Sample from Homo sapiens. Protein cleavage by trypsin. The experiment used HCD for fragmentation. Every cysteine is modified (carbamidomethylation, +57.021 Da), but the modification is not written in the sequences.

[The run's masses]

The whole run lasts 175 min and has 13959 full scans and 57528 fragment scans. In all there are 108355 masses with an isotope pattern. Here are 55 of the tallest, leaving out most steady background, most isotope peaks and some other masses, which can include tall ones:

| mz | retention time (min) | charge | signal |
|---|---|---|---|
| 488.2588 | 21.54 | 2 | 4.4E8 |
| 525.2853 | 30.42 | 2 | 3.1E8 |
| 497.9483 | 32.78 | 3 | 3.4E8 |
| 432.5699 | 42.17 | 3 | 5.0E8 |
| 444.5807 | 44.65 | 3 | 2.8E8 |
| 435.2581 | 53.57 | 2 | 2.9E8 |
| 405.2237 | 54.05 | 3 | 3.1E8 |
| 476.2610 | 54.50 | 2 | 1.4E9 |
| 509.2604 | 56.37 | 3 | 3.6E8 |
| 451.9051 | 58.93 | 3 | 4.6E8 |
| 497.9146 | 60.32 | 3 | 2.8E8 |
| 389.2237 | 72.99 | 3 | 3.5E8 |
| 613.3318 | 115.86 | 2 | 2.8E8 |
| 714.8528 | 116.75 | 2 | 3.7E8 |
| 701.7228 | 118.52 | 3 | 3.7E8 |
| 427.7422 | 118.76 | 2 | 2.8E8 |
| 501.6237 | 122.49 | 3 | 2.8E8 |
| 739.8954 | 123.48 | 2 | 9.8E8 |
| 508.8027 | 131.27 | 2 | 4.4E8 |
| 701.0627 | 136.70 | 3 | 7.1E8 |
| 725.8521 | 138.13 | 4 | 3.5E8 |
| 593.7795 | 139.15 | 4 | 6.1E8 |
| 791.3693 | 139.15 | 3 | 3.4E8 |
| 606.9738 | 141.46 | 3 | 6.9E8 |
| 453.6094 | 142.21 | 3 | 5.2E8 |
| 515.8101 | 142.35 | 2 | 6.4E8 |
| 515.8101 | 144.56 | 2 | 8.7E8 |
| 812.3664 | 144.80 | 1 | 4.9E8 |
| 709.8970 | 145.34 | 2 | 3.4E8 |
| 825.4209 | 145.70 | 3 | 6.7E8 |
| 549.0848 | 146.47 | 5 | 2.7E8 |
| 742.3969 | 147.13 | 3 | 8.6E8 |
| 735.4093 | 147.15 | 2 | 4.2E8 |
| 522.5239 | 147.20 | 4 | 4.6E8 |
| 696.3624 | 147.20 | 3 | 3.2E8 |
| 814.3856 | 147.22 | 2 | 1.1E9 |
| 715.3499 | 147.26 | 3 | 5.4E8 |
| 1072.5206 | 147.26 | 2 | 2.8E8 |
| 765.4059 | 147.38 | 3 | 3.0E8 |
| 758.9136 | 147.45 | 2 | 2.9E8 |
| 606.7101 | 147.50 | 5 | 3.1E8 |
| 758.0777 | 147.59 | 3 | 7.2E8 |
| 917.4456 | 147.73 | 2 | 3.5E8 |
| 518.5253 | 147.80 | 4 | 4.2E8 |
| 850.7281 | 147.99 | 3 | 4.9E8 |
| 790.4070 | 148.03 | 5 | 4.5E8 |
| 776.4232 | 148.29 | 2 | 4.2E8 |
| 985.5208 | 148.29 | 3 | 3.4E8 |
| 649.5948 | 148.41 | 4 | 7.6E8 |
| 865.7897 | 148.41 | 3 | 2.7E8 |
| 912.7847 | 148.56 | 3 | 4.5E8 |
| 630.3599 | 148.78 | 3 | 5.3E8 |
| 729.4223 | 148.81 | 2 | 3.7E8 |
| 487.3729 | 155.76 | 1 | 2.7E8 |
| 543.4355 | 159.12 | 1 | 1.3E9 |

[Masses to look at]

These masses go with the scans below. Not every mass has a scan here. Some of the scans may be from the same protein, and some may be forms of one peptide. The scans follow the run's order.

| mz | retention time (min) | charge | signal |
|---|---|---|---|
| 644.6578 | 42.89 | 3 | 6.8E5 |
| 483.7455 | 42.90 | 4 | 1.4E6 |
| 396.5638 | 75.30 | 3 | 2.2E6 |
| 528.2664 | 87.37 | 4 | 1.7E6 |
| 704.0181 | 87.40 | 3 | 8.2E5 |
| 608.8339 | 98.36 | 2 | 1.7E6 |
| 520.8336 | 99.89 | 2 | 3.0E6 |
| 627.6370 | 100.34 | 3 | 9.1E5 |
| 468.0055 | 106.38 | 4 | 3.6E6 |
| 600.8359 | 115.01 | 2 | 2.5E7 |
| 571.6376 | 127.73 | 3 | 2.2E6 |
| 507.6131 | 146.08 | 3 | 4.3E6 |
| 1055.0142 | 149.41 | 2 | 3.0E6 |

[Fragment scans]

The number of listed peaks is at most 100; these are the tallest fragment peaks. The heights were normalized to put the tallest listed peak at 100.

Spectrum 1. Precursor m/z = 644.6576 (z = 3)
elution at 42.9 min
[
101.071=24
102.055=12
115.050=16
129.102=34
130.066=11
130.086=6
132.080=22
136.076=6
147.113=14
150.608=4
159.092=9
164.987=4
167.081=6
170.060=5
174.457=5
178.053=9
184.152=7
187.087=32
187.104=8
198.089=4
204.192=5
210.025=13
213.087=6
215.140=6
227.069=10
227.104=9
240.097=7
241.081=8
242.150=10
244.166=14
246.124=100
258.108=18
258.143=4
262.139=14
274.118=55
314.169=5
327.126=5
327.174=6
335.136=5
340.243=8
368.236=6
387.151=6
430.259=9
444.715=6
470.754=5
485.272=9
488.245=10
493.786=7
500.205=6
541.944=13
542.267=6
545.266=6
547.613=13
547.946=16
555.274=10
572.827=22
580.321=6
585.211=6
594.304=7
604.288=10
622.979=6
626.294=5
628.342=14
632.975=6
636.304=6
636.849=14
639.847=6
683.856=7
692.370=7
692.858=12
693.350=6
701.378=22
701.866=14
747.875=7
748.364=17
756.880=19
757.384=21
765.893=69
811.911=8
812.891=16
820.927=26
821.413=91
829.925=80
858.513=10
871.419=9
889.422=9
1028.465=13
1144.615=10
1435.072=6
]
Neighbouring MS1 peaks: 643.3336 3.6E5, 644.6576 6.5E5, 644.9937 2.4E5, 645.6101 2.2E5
Fragment ions: [(101.071, "immonium Q"), (102.055, "immonium E"), (129.102, "y1-H2O"), (130.086, "y1-NH3"), (147.113, "y1"), (159.092, "immonium W"), (187.104, "y3-NH3²⁺"), (240.097, "internal QE-H2O"), (246.124, "a2"), (258.108, "internal QE"), (262.139, "y2"), (274.118, "b2"), (387.151, "internal QEE"), (485.272, "y8-NH3²⁺"), (493.786, "y8²⁺"), (572.827, "y10²⁺"), (628.342, "y11-NH3²⁺"), (636.849, "y11²⁺"), (692.370, "y12-H2O²⁺"), (692.858, "y12-NH3²⁺"), (701.378, "y12²⁺"), (756.880, "y13-H2O²⁺"), (757.384, "y13-NH3²⁺"), (765.893, "y13²⁺"), (820.927, "y14-H2O²⁺"), (821.413, "y14-NH3²⁺"), (829.925, "y14²⁺"), (858.513, "y7")]
Proposed peptides:
1. SWQEEQSAQAQRLKDK, 0.99
From: Calcium-binding and coiled-coil domain-containing protein 1 (CALCOCO1, Q9P1Z2)

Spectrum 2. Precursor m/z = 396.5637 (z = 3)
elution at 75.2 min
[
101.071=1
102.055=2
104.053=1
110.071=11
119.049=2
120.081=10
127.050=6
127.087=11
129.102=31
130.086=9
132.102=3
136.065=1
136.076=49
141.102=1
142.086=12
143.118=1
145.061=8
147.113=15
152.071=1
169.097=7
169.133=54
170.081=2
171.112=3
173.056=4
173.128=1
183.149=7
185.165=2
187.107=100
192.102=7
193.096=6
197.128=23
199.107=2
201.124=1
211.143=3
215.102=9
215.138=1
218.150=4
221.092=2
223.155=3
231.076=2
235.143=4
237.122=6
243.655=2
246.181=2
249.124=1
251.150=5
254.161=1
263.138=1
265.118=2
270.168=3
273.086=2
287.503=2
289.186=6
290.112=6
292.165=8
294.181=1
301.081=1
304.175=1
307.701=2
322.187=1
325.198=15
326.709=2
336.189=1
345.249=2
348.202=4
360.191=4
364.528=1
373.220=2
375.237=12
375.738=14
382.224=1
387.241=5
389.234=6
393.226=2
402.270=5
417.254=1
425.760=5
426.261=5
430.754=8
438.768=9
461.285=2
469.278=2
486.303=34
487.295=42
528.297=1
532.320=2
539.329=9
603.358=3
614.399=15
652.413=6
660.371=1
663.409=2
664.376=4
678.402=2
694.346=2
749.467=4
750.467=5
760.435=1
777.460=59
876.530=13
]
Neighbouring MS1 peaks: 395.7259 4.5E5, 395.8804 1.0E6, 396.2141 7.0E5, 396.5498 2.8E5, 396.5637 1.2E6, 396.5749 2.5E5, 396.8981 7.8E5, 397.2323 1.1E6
Fragment ions: [(132.102, "y1"), (136.076, "immonium Y"), (169.133, "internal VP-CO"), (187.107, "a2"), (197.128, "internal VP"), (215.102, "b2"), (215.138, "y2-H2O"), (235.143, "y4-NH3²⁺"), (243.655, "y4²⁺"), (254.161, "internal PR"), (263.138, "internal VY"), (292.165, "internal YK"), (307.701, "y5²⁺"), (325.198, "y8³⁺"), (360.191, "internal PVY"), (389.234, "y6²⁺"), (438.768, "y7²⁺"), (469.278, "y4-NH3"), (486.303, "y4"), (487.295, "y8²⁺"), (614.399, "y5"), (760.435, "y6-NH3"), (777.460, "y6"), (876.530, "y7")]
Proposed peptides:
1. DVPVYKPRTL, 0.99
From: Choline dehydrogenase, mitochondrial (CHDH, Q8NE62)

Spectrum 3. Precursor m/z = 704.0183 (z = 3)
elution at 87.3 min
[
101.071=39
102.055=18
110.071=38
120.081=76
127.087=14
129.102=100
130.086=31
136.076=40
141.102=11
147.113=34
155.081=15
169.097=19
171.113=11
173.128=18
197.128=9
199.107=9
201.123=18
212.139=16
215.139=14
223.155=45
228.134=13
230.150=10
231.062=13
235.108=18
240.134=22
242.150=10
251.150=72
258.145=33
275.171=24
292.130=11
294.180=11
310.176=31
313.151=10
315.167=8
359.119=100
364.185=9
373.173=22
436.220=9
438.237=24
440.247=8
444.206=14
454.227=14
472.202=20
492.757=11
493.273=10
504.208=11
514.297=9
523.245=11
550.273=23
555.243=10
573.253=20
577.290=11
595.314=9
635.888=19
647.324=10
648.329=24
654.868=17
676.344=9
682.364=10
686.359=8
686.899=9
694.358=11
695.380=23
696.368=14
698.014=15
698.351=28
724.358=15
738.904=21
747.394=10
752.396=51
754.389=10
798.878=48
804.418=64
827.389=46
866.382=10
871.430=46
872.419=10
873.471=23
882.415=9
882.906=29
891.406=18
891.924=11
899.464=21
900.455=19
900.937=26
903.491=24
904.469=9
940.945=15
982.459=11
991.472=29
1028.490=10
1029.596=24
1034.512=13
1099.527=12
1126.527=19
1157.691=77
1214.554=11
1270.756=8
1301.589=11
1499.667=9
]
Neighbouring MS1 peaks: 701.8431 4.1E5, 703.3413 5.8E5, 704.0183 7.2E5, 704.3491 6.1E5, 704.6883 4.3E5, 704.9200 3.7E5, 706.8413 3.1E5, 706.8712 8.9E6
Fragment ions: [(101.071, "immonium Q"), (102.055, "immonium E"), (120.081, "immonium F"), (129.102, "y1-H2O"), (130.086, "y1-NH3"), (136.076, "immonium Y"), (147.113, "y1"), (212.139, "b2-H2O"), (230.150, "b2"), (310.176, "y2"), (436.220, "y6²⁺"), (440.247, "b4-NH3"), (492.757, "y7²⁺"), (514.297, "b5"), (550.273, "y8²⁺"), (595.314, "y4"), (698.014, "prec-H2O³⁺"), (698.351, "prec-NH3³⁺"), (724.358, "y5"), (798.878, "y13²⁺"), (827.389, "y14²⁺"), (871.430, "y6"), (882.415, "y15-H2O²⁺"), (882.906, "y15-NH3²⁺"), (891.406, "y15²⁺"), (891.924, "b16-H2O²⁺"), (900.937, "b16²⁺"), (940.945, "y16²⁺"), (982.459, "b17²⁺"), (991.472, "y17²⁺"), (1099.527, "y8"), (1126.527, "b11"), (1214.554, "y9"), (1301.589, "y10"), (1499.667, "y12")]
Proposed peptides:
1. KTVQGPPTSDDIFEREYK, 0.99
From: Ornithine aminotransferase, mitochondrial (OAT, P04181)

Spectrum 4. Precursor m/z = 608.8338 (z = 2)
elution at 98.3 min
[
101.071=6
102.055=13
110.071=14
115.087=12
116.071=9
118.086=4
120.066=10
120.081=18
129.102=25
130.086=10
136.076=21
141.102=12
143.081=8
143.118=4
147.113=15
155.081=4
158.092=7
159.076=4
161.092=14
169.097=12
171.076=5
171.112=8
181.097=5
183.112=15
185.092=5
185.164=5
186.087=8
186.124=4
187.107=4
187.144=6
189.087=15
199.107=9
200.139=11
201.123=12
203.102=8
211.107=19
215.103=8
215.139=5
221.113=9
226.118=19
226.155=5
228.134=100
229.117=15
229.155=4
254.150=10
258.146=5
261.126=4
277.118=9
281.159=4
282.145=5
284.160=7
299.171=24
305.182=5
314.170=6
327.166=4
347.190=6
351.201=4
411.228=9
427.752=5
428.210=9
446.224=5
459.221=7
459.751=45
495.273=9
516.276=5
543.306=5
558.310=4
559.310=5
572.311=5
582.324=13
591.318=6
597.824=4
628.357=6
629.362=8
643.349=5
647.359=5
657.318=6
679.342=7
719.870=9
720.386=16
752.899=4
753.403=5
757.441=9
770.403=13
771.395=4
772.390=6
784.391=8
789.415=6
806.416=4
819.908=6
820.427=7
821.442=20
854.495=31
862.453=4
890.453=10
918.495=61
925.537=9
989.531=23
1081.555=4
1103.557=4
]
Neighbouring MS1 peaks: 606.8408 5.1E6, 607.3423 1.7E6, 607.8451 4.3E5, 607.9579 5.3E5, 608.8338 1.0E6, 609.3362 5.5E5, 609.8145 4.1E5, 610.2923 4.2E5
Fragment ions: [(102.055, "immonium E"), (129.102, "y1-H2O"), (130.086, "y1-NH3"), (147.113, "y1"), (200.139, "a2"), (211.107, "b2-NH3"), (228.134, "b2"), (258.146, "y2-H2O"), (281.159, "b3-H2O"), (282.145, "b3-NH3"), (299.171, "b3"), (314.170, "internal IAE"), (347.190, "y3"), (411.228, "y7²⁺"), (427.752, "y8-CH4SO²⁺"), (459.751, "y8²⁺"), (495.273, "y9²⁺"), (572.311, "internal PTIM[Oxidation]I"), (643.349, "internal PTIM[Oxidation]IA"), (757.441, "y7-CH4SO"), (821.442, "y7"), (854.495, "y8-CH4SO"), (918.495, "y8"), (925.537, "y9-CH4SO"), (989.531, "y9")]
Proposed peptides:
1. LNAPTIM[Oxidation]IAEK, 0.98
From: Choline dehydrogenase, mitochondrial (CHDH, Q8NE62)

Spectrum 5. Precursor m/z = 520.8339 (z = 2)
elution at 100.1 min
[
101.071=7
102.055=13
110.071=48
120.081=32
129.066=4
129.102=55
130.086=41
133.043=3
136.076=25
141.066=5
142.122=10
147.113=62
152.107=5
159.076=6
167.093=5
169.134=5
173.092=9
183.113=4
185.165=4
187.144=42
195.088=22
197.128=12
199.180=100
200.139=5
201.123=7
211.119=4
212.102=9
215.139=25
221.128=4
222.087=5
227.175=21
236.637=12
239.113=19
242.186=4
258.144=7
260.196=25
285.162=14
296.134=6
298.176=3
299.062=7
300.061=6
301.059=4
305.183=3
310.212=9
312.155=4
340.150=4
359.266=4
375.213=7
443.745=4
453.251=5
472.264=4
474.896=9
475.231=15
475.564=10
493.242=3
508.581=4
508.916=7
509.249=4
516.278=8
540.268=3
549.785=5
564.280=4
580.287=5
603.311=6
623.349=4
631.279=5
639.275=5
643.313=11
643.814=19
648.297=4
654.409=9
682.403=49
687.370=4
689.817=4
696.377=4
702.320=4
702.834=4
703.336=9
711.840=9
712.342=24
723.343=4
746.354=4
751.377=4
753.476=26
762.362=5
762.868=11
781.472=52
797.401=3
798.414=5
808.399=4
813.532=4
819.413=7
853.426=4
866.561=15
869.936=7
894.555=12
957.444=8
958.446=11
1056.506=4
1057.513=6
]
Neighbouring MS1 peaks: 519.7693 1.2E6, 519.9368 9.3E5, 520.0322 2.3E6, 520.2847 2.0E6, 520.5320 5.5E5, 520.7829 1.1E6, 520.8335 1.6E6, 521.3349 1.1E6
Fragment ions: [(120.081, "immonium F"), (129.102, "y1-H2O"), (130.086, "y1-NH3"), (147.113, "y1"), (236.637, "b4²⁺"), (242.186, "y2-H2O"), (260.196, "y2"), (285.162, "b5²⁺"), (310.212, "internal PLV"), (359.266, "y3"), (375.213, "b3"), (472.264, "b4"), (654.409, "a6"), (682.403, "b6"), (753.476, "a7"), (781.472, "b7"), (866.561, "a8"), (894.555, "b8")]
Proposed peptides:
1. RFAPPLVIK, 0.98
From: Ornithine aminotransferase, mitochondrial (OAT, P04181)

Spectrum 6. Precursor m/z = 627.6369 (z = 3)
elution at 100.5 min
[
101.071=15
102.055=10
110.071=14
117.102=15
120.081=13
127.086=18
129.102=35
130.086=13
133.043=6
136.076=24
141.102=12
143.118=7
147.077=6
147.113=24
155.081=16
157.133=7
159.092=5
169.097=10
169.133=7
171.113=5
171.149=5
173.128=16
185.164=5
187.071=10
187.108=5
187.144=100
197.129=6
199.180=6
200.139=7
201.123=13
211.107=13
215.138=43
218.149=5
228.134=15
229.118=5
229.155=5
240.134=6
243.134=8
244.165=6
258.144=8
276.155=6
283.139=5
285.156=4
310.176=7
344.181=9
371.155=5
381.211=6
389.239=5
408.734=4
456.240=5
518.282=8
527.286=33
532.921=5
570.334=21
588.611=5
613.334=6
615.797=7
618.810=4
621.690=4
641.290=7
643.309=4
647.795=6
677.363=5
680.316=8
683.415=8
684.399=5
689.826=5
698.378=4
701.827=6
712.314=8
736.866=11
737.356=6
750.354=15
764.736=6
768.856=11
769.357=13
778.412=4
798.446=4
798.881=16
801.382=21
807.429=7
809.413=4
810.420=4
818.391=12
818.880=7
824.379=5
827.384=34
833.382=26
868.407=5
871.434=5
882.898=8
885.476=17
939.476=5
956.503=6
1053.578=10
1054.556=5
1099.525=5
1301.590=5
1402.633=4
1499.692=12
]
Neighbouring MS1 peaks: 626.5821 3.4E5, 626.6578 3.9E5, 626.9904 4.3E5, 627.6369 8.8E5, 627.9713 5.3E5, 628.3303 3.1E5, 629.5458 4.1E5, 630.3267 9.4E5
Against scan 3, the neutral mass is about 229.14 Da lighter. The peaks in common include scan 3's y1, y2, y6, y8, y10, y12, y13²⁺ and y14²⁺. Shifted by that mass: that scan's b5 to 285.156 (b3 here).
Fragment ions: [(101.071, "immonium Q"), (102.055, "immonium E"), (120.081, "immonium F"), (129.102, "y1-H2O"), (130.086, "y1-NH3"), (136.076, "immonium Y"), (147.077, "y2-NH3²⁺"), (147.113, "y1"), (200.139, "a2"), (211.107, "b2-NH3"), (228.134, "b2"), (283.139, "internal QGP"), (285.156, "b3"), (310.176, "y2"), (532.921, "y13³⁺"), (701.827, "y11²⁺"), (750.354, "y12²⁺"), (798.881, "y13²⁺"), (818.391, "y14-H2O²⁺"), (818.880, "y14-NH3²⁺"), (827.384, "y14²⁺"), (871.434, "y6"), (882.898, "y15-NH3²⁺"), (1099.525, "y8"), (1301.590, "y10"), (1402.633, "y11"), (1499.692, "y12")]
Proposed peptides:
1. VQGPPTSDDIFEREYK, 0.99
From: Ornithine aminotransferase, mitochondrial (OAT, P04181)

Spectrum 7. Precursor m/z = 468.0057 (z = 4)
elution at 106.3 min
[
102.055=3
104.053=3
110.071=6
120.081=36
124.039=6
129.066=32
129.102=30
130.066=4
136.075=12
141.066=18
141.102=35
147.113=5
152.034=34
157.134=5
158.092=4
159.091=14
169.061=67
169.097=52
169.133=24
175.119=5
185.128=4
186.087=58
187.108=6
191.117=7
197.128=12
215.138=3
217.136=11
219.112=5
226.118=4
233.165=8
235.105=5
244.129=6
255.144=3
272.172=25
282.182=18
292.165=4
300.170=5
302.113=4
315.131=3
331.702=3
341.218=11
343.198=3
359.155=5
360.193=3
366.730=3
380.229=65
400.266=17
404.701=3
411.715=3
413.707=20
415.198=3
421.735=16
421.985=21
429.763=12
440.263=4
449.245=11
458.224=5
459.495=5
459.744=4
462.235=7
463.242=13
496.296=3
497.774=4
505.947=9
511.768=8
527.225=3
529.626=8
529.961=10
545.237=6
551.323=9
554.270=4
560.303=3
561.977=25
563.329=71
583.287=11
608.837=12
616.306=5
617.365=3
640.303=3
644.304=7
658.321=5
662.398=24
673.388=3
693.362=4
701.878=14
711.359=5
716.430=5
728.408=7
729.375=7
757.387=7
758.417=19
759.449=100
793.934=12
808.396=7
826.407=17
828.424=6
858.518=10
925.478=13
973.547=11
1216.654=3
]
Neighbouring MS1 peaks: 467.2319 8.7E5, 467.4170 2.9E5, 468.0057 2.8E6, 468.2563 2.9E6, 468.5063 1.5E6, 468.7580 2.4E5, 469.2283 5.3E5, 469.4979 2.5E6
Fragment ions: [(136.075, "immonium Y"), (141.102, "internal PA-CO"), (157.134, "internal AL-CO"), (158.092, "a2"), (159.091, "immonium W"), (169.061, "b2-NH3"), (169.097, "internal PA"), (169.133, "internal VP-CO"), (175.119, "y1"), (185.128, "internal AL"), (186.087, "b2"), (197.128, "internal VP"), (226.118, "internal QP"), (244.129, "internal DK"), (255.144, "a3"), (272.172, "y2"), (282.182, "internal PAL"), (292.165, "internal YK"), (300.170, "internal LW"), (302.113, "internal WD"), (331.702, "y5²⁺"), (343.198, "internal KDV"), (359.155, "internal DKD"), (360.193, "internal PVY"), (380.229, "y6²⁺"), (400.266, "y3"), (415.198, "internal LWD"), (421.735, "y14⁴⁺"), (421.985, "y14⁴⁺ isotope"), (429.763, "y7²⁺"), (449.245, "b5-H2O"), (458.224, "internal DKDV"), (505.947, "y12³⁺"), (529.626, "y13³⁺"), (529.961, "y13³⁺ isotope"), (545.237, "internal WDKD"), (551.323, "y9²⁺"), (561.977, "y14³⁺"), (563.329, "y4"), (583.287, "internal PALWD"), (608.837, "y10²⁺"), (662.398, "y5"), (693.362, "y11-NH3²⁺"), (701.878, "y11²⁺"), (758.417, "y12²⁺"), (759.449, "y6"), (793.934, "y13²⁺"), (858.518, "y7"), (973.547, "y8")]
Proposed peptides:
1. GQPALWDKDVPVYKPR, 0.99
From: Choline dehydrogenase, mitochondrial (CHDH, Q8NE62)

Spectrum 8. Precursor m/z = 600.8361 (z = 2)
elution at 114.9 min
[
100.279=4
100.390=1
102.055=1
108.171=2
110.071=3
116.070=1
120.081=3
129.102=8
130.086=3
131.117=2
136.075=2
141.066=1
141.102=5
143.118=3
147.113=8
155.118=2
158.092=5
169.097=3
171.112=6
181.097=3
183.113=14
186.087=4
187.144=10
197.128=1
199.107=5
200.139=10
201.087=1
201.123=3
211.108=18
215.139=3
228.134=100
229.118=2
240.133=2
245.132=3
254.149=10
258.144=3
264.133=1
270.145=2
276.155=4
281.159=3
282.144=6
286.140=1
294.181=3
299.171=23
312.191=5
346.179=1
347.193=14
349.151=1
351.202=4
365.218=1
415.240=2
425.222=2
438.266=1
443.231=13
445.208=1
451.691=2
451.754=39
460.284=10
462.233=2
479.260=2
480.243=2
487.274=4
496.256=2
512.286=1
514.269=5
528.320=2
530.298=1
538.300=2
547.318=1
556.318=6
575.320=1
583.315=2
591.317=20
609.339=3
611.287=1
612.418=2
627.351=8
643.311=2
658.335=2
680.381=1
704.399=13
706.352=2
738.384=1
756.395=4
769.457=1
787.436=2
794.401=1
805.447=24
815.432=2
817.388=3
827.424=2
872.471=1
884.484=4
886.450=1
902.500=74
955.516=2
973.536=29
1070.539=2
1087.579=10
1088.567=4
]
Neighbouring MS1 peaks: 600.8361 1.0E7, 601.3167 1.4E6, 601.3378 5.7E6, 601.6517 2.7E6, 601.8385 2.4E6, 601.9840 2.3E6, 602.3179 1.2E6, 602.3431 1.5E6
Compared with scan 4, this peptide measures about 16.00 Da lighter. Shared peaks include scan 4's b2, b3, y1 and y3. Moved by the same mass, divided by the ion's charge: that scan's y7 to 805.447, y8 to 902.500, y8²⁺ to 451.754, y9 to 973.536, y9²⁺ to 487.274.
Fragment ions: [(102.055, "immonium E"), (129.102, "y1-H2O"), (130.086, "y1-NH3"), (141.102, "internal AP-CO"), (147.113, "y1"), (158.092, "internal NA-CO"), (169.097, "internal AP"), (171.112, "internal PT-CO"), (181.097, "internal PT-H2O"), (186.087, "internal NA"), (187.144, "internal TI-CO"), (197.128, "internal TI-H2O"), (199.107, "internal PT"), (200.139, "a2"), (201.087, "internal AE"), (211.108, "b2-NH3"), (215.139, "internal TI"), (228.134, "b2"), (245.132, "internal IM"), (258.144, "y2-H2O"), (270.145, "internal APT"), (276.155, "y2"), (281.159, "b3-H2O"), (282.144, "b3-NH3"), (294.181, "internal PTI-H2O"), (299.171, "b3"), (312.191, "internal PTI"), (346.179, "internal TIM"), (347.193, "y3"), (443.231, "internal PTIM"), (445.208, "internal MIAE"), (451.754, "y8²⁺"), (479.260, "b5-H2O"), (480.243, "b5-NH3"), (487.274, "y9²⁺"), (556.318, "internal PTIMI"), (591.317, "y5"), (627.351, "internal PTIMIA"), (704.399, "y6"), (787.436, "y7-H2O"), (805.447, "y7"), (884.484, "y8-H2O"), (902.500, "y8"), (973.536, "y9"), (1087.579, "y10")]
Proposed peptides:
1. LNAPTIMIAEK, 0.99
From: Choline dehydrogenase, mitochondrial (CHDH, Q8NE62)

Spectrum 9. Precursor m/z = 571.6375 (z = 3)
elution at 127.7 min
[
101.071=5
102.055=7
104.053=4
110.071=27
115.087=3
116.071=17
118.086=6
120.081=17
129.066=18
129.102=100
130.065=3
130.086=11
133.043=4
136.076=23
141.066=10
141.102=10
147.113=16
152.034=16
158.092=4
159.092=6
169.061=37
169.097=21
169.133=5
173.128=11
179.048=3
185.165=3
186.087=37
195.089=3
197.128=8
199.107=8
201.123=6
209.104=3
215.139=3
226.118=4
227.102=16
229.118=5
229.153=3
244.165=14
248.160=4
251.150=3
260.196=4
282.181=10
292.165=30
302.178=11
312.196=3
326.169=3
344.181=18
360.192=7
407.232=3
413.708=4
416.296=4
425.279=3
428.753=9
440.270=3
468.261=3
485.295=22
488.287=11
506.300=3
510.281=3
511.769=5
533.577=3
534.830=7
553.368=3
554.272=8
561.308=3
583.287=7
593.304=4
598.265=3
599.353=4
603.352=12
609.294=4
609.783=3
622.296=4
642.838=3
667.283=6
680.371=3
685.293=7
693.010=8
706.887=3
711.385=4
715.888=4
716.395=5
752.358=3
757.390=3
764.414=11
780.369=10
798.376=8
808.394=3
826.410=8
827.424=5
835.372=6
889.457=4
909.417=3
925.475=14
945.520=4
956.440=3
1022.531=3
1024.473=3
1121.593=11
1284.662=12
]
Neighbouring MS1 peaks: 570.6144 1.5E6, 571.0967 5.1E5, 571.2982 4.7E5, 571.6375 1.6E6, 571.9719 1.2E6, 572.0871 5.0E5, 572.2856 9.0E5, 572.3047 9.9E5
Relative to scan 7, the neutral mass is about 156.10 Da lighter. Recurring here: that scan's b2. Moved by the same mass: that scan's y2 to 116.071 (y1 here), y3 to 244.165 (y2 here), y4 to 407.232 (y3 here), y5 to 506.300 (y4 here), y6 to 603.352 (y5 here).
Fragment ions: [(101.071, "immonium Q"), (116.071, "y1"), (136.076, "immonium Y"), (158.092, "a2"), (159.092, "immonium W"), (169.061, "b2-NH3"), (186.087, "b2"), (244.165, "y2"), (282.181, "internal PAL"), (302.178, "y5²⁺"), (360.192, "internal PVY"), (407.232, "y3"), (468.261, "internal PALW"), (488.287, "y4-H2O"), (506.300, "y4"), (583.287, "internal PALWD"), (603.352, "y5"), (680.371, "y11²⁺"), (706.887, "y12-H2O²⁺"), (711.385, "internal PALWDK"), (715.888, "y12²⁺"), (716.395, "y12²⁺ isotope"), (764.414, "y13²⁺")]
Proposed peptides:
1. GQPALWDKDVPVYKP, 0.99
From: Choline dehydrogenase, mitochondrial (CHDH, Q8NE62)

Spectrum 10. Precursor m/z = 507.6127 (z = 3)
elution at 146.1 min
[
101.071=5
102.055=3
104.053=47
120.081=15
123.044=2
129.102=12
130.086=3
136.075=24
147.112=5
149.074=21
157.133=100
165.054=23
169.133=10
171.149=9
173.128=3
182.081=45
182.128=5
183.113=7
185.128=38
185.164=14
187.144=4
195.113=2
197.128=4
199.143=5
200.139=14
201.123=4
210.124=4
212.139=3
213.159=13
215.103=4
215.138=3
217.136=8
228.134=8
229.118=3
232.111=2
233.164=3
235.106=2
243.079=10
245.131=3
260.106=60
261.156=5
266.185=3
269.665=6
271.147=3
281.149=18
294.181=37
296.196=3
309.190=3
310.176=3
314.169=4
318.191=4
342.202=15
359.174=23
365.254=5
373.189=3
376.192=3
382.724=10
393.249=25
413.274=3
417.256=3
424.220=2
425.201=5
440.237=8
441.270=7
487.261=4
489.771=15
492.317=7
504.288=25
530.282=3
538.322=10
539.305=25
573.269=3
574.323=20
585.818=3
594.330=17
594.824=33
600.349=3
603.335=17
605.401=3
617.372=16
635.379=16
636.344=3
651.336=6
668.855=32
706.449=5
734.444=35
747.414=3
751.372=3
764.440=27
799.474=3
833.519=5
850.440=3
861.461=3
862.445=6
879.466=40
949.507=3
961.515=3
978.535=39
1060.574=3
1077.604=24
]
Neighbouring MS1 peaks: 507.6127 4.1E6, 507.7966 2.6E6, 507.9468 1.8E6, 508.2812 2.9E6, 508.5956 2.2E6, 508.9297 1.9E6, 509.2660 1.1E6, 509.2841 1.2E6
Fragment ions: [(101.071, "immonium Q"), (104.053, "immonium M"), (120.081, "immonium F"), (129.102, "y1-H2O"), (130.086, "y1-NH3"), (147.112, "y1"), (157.133, "a2"), (171.149, "internal VV-CO"), (173.128, "internal LS-CO"), (183.113, "internal LS-H2O"), (185.128, "b2"), (199.143, "internal VV"), (200.139, "internal QV-CO"), (201.123, "internal LS"), (215.103, "internal VD"), (217.136, "internal LM-CO"), (228.134, "internal QV"), (232.111, "internal MQ-CO"), (245.131, "internal LM"), (260.106, "internal MQ"), (261.156, "y2"), (309.190, "y5²⁺"), (314.169, "internal VVD"), (359.174, "internal MQV"), (373.189, "internal LMQ"), (382.724, "y6²⁺"), (417.256, "y3"), (440.237, "y7²⁺"), (487.261, "y4-NH3"), (489.771, "y8²⁺"), (504.288, "y4"), (539.305, "y9²⁺"), (594.330, "y10-H2O²⁺"), (594.824, "y10-NH3²⁺"), (600.349, "y5-NH3"), (603.335, "y10²⁺"), (617.372, "y5"), (668.855, "y11²⁺"), (747.414, "y6-NH3"), (764.440, "y6"), (861.461, "y7-H2O"), (862.445, "y7-NH3"), (879.466, "y7"), (961.515, "y8-NH3"), (978.535, "y8"), (1060.574, "y9-NH3"), (1077.604, "y9")]
Proposed peptides:
1. ALMQVVDFLSRNK, 0.99
From: NIF3-like protein 1 (NIF3L1, Q9GZT8)

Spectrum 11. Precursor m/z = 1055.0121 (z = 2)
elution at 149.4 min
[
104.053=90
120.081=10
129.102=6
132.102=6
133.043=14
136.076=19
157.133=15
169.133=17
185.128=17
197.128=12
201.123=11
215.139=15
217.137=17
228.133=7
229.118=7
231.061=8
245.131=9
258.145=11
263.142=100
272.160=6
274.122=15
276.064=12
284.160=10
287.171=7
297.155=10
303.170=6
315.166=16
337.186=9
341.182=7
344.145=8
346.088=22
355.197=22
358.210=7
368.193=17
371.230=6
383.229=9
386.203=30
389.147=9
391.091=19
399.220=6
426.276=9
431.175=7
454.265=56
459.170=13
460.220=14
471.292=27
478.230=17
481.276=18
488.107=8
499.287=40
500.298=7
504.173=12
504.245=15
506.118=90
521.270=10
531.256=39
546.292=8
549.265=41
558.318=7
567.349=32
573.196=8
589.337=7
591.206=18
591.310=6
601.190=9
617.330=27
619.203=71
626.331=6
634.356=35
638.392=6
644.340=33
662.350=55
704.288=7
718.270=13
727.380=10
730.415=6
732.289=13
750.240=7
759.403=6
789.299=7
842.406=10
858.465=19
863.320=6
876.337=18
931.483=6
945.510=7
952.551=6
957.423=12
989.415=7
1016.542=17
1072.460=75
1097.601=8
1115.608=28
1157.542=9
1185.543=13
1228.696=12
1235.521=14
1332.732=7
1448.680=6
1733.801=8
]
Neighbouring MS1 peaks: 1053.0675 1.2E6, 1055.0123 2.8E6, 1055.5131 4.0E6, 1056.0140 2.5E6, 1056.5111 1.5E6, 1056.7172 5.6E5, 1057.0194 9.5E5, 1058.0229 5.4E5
Fragment ions: [(104.053, "immonium M"), (132.102, "y1"), (133.043, "immonium C(cam)"), (136.076, "immonium Y"), (157.133, "a2"), (185.128, "b2"), (228.133, "internal GGL"), (245.131, "y2-H2O"), (258.145, "internal LSG"), (263.142, "y2"), (272.160, "b3"), (284.160, "internal PVS"), (315.166, "internal LSGG"), (344.145, "internal DDI"), (346.088, "internal DDD"), (355.197, "internal PVSA"), (358.210, "a5"), (368.193, "b5-H2O"), (371.230, "internal SAVL"), (386.203, "b5"), (389.147, "internal LCD"), (391.091, "internal CDD"), (454.265, "internal PVSAV"), (459.170, "internal DDDI"), (471.292, "a6"), (481.276, "b6-H2O"), (499.287, "b6"), (504.173, "internal LCDD"), (506.118, "internal CDDD"), (567.349, "internal PVSAVL"), (634.356, "a7"), (644.340, "b7-H2O"), (662.350, "b7"), (759.403, "b8"), (858.465, "b9"), (863.320, "y7-H2O"), (945.510, "b10"), (1016.542, "b11"), (1097.601, "b12-H2O"), (1115.608, "b12"), (1228.696, "b13"), (1733.801, "b17")]
Proposed peptides:
1. ALSGGLYPVSAVLCDDDIML, 0.99
From: Ornithine aminotransferase, mitochondrial (OAT, P04181)

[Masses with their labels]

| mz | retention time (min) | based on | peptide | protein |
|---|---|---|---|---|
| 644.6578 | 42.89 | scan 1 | SWQEEQSAQAQRLKDK | CALCOCO1 |
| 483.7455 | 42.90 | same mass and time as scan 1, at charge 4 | SWQEEQSAQAQRLKDK | CALCOCO1 |
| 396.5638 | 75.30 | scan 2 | DVPVYKPRTL | CHDH |
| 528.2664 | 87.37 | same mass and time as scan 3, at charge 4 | KTVQGPPTSDDIFEREYK | OAT |
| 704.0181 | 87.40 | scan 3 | KTVQGPPTSDDIFEREYK | OAT |
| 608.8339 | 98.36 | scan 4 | LNAPTIM[Oxidation]IAEK | CHDH |
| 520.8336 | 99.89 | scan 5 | RFAPPLVIK | OAT |
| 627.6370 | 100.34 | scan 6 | VQGPPTSDDIFEREYK | OAT |
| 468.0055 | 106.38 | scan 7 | GQPALWDKDVPVYKPR | CHDH |
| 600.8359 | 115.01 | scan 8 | LNAPTIMIAEK | CHDH |
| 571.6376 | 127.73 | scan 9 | GQPALWDKDVPVYKP | CHDH |
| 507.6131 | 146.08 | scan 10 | ALMQVVDFLSRNK | NIF3L1 |
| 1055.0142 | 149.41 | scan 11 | ALSGGLYPVSAVLCDDDIML | OAT |

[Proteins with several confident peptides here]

- Scans 2, 4, 7, 8 and 9: 4 peptides of Choline dehydrogenase, mitochondrial (CHDH, Q8NE62). These scans cover residues 556-566 and 573-590 of its 594 residues.
- Scans 3, 5, 6 and 11: 4 peptides of Ornithine aminotransferase, mitochondrial (OAT, P04181). These scans cover residues 32-49, 293-312 and 413-421 of its 439 residues.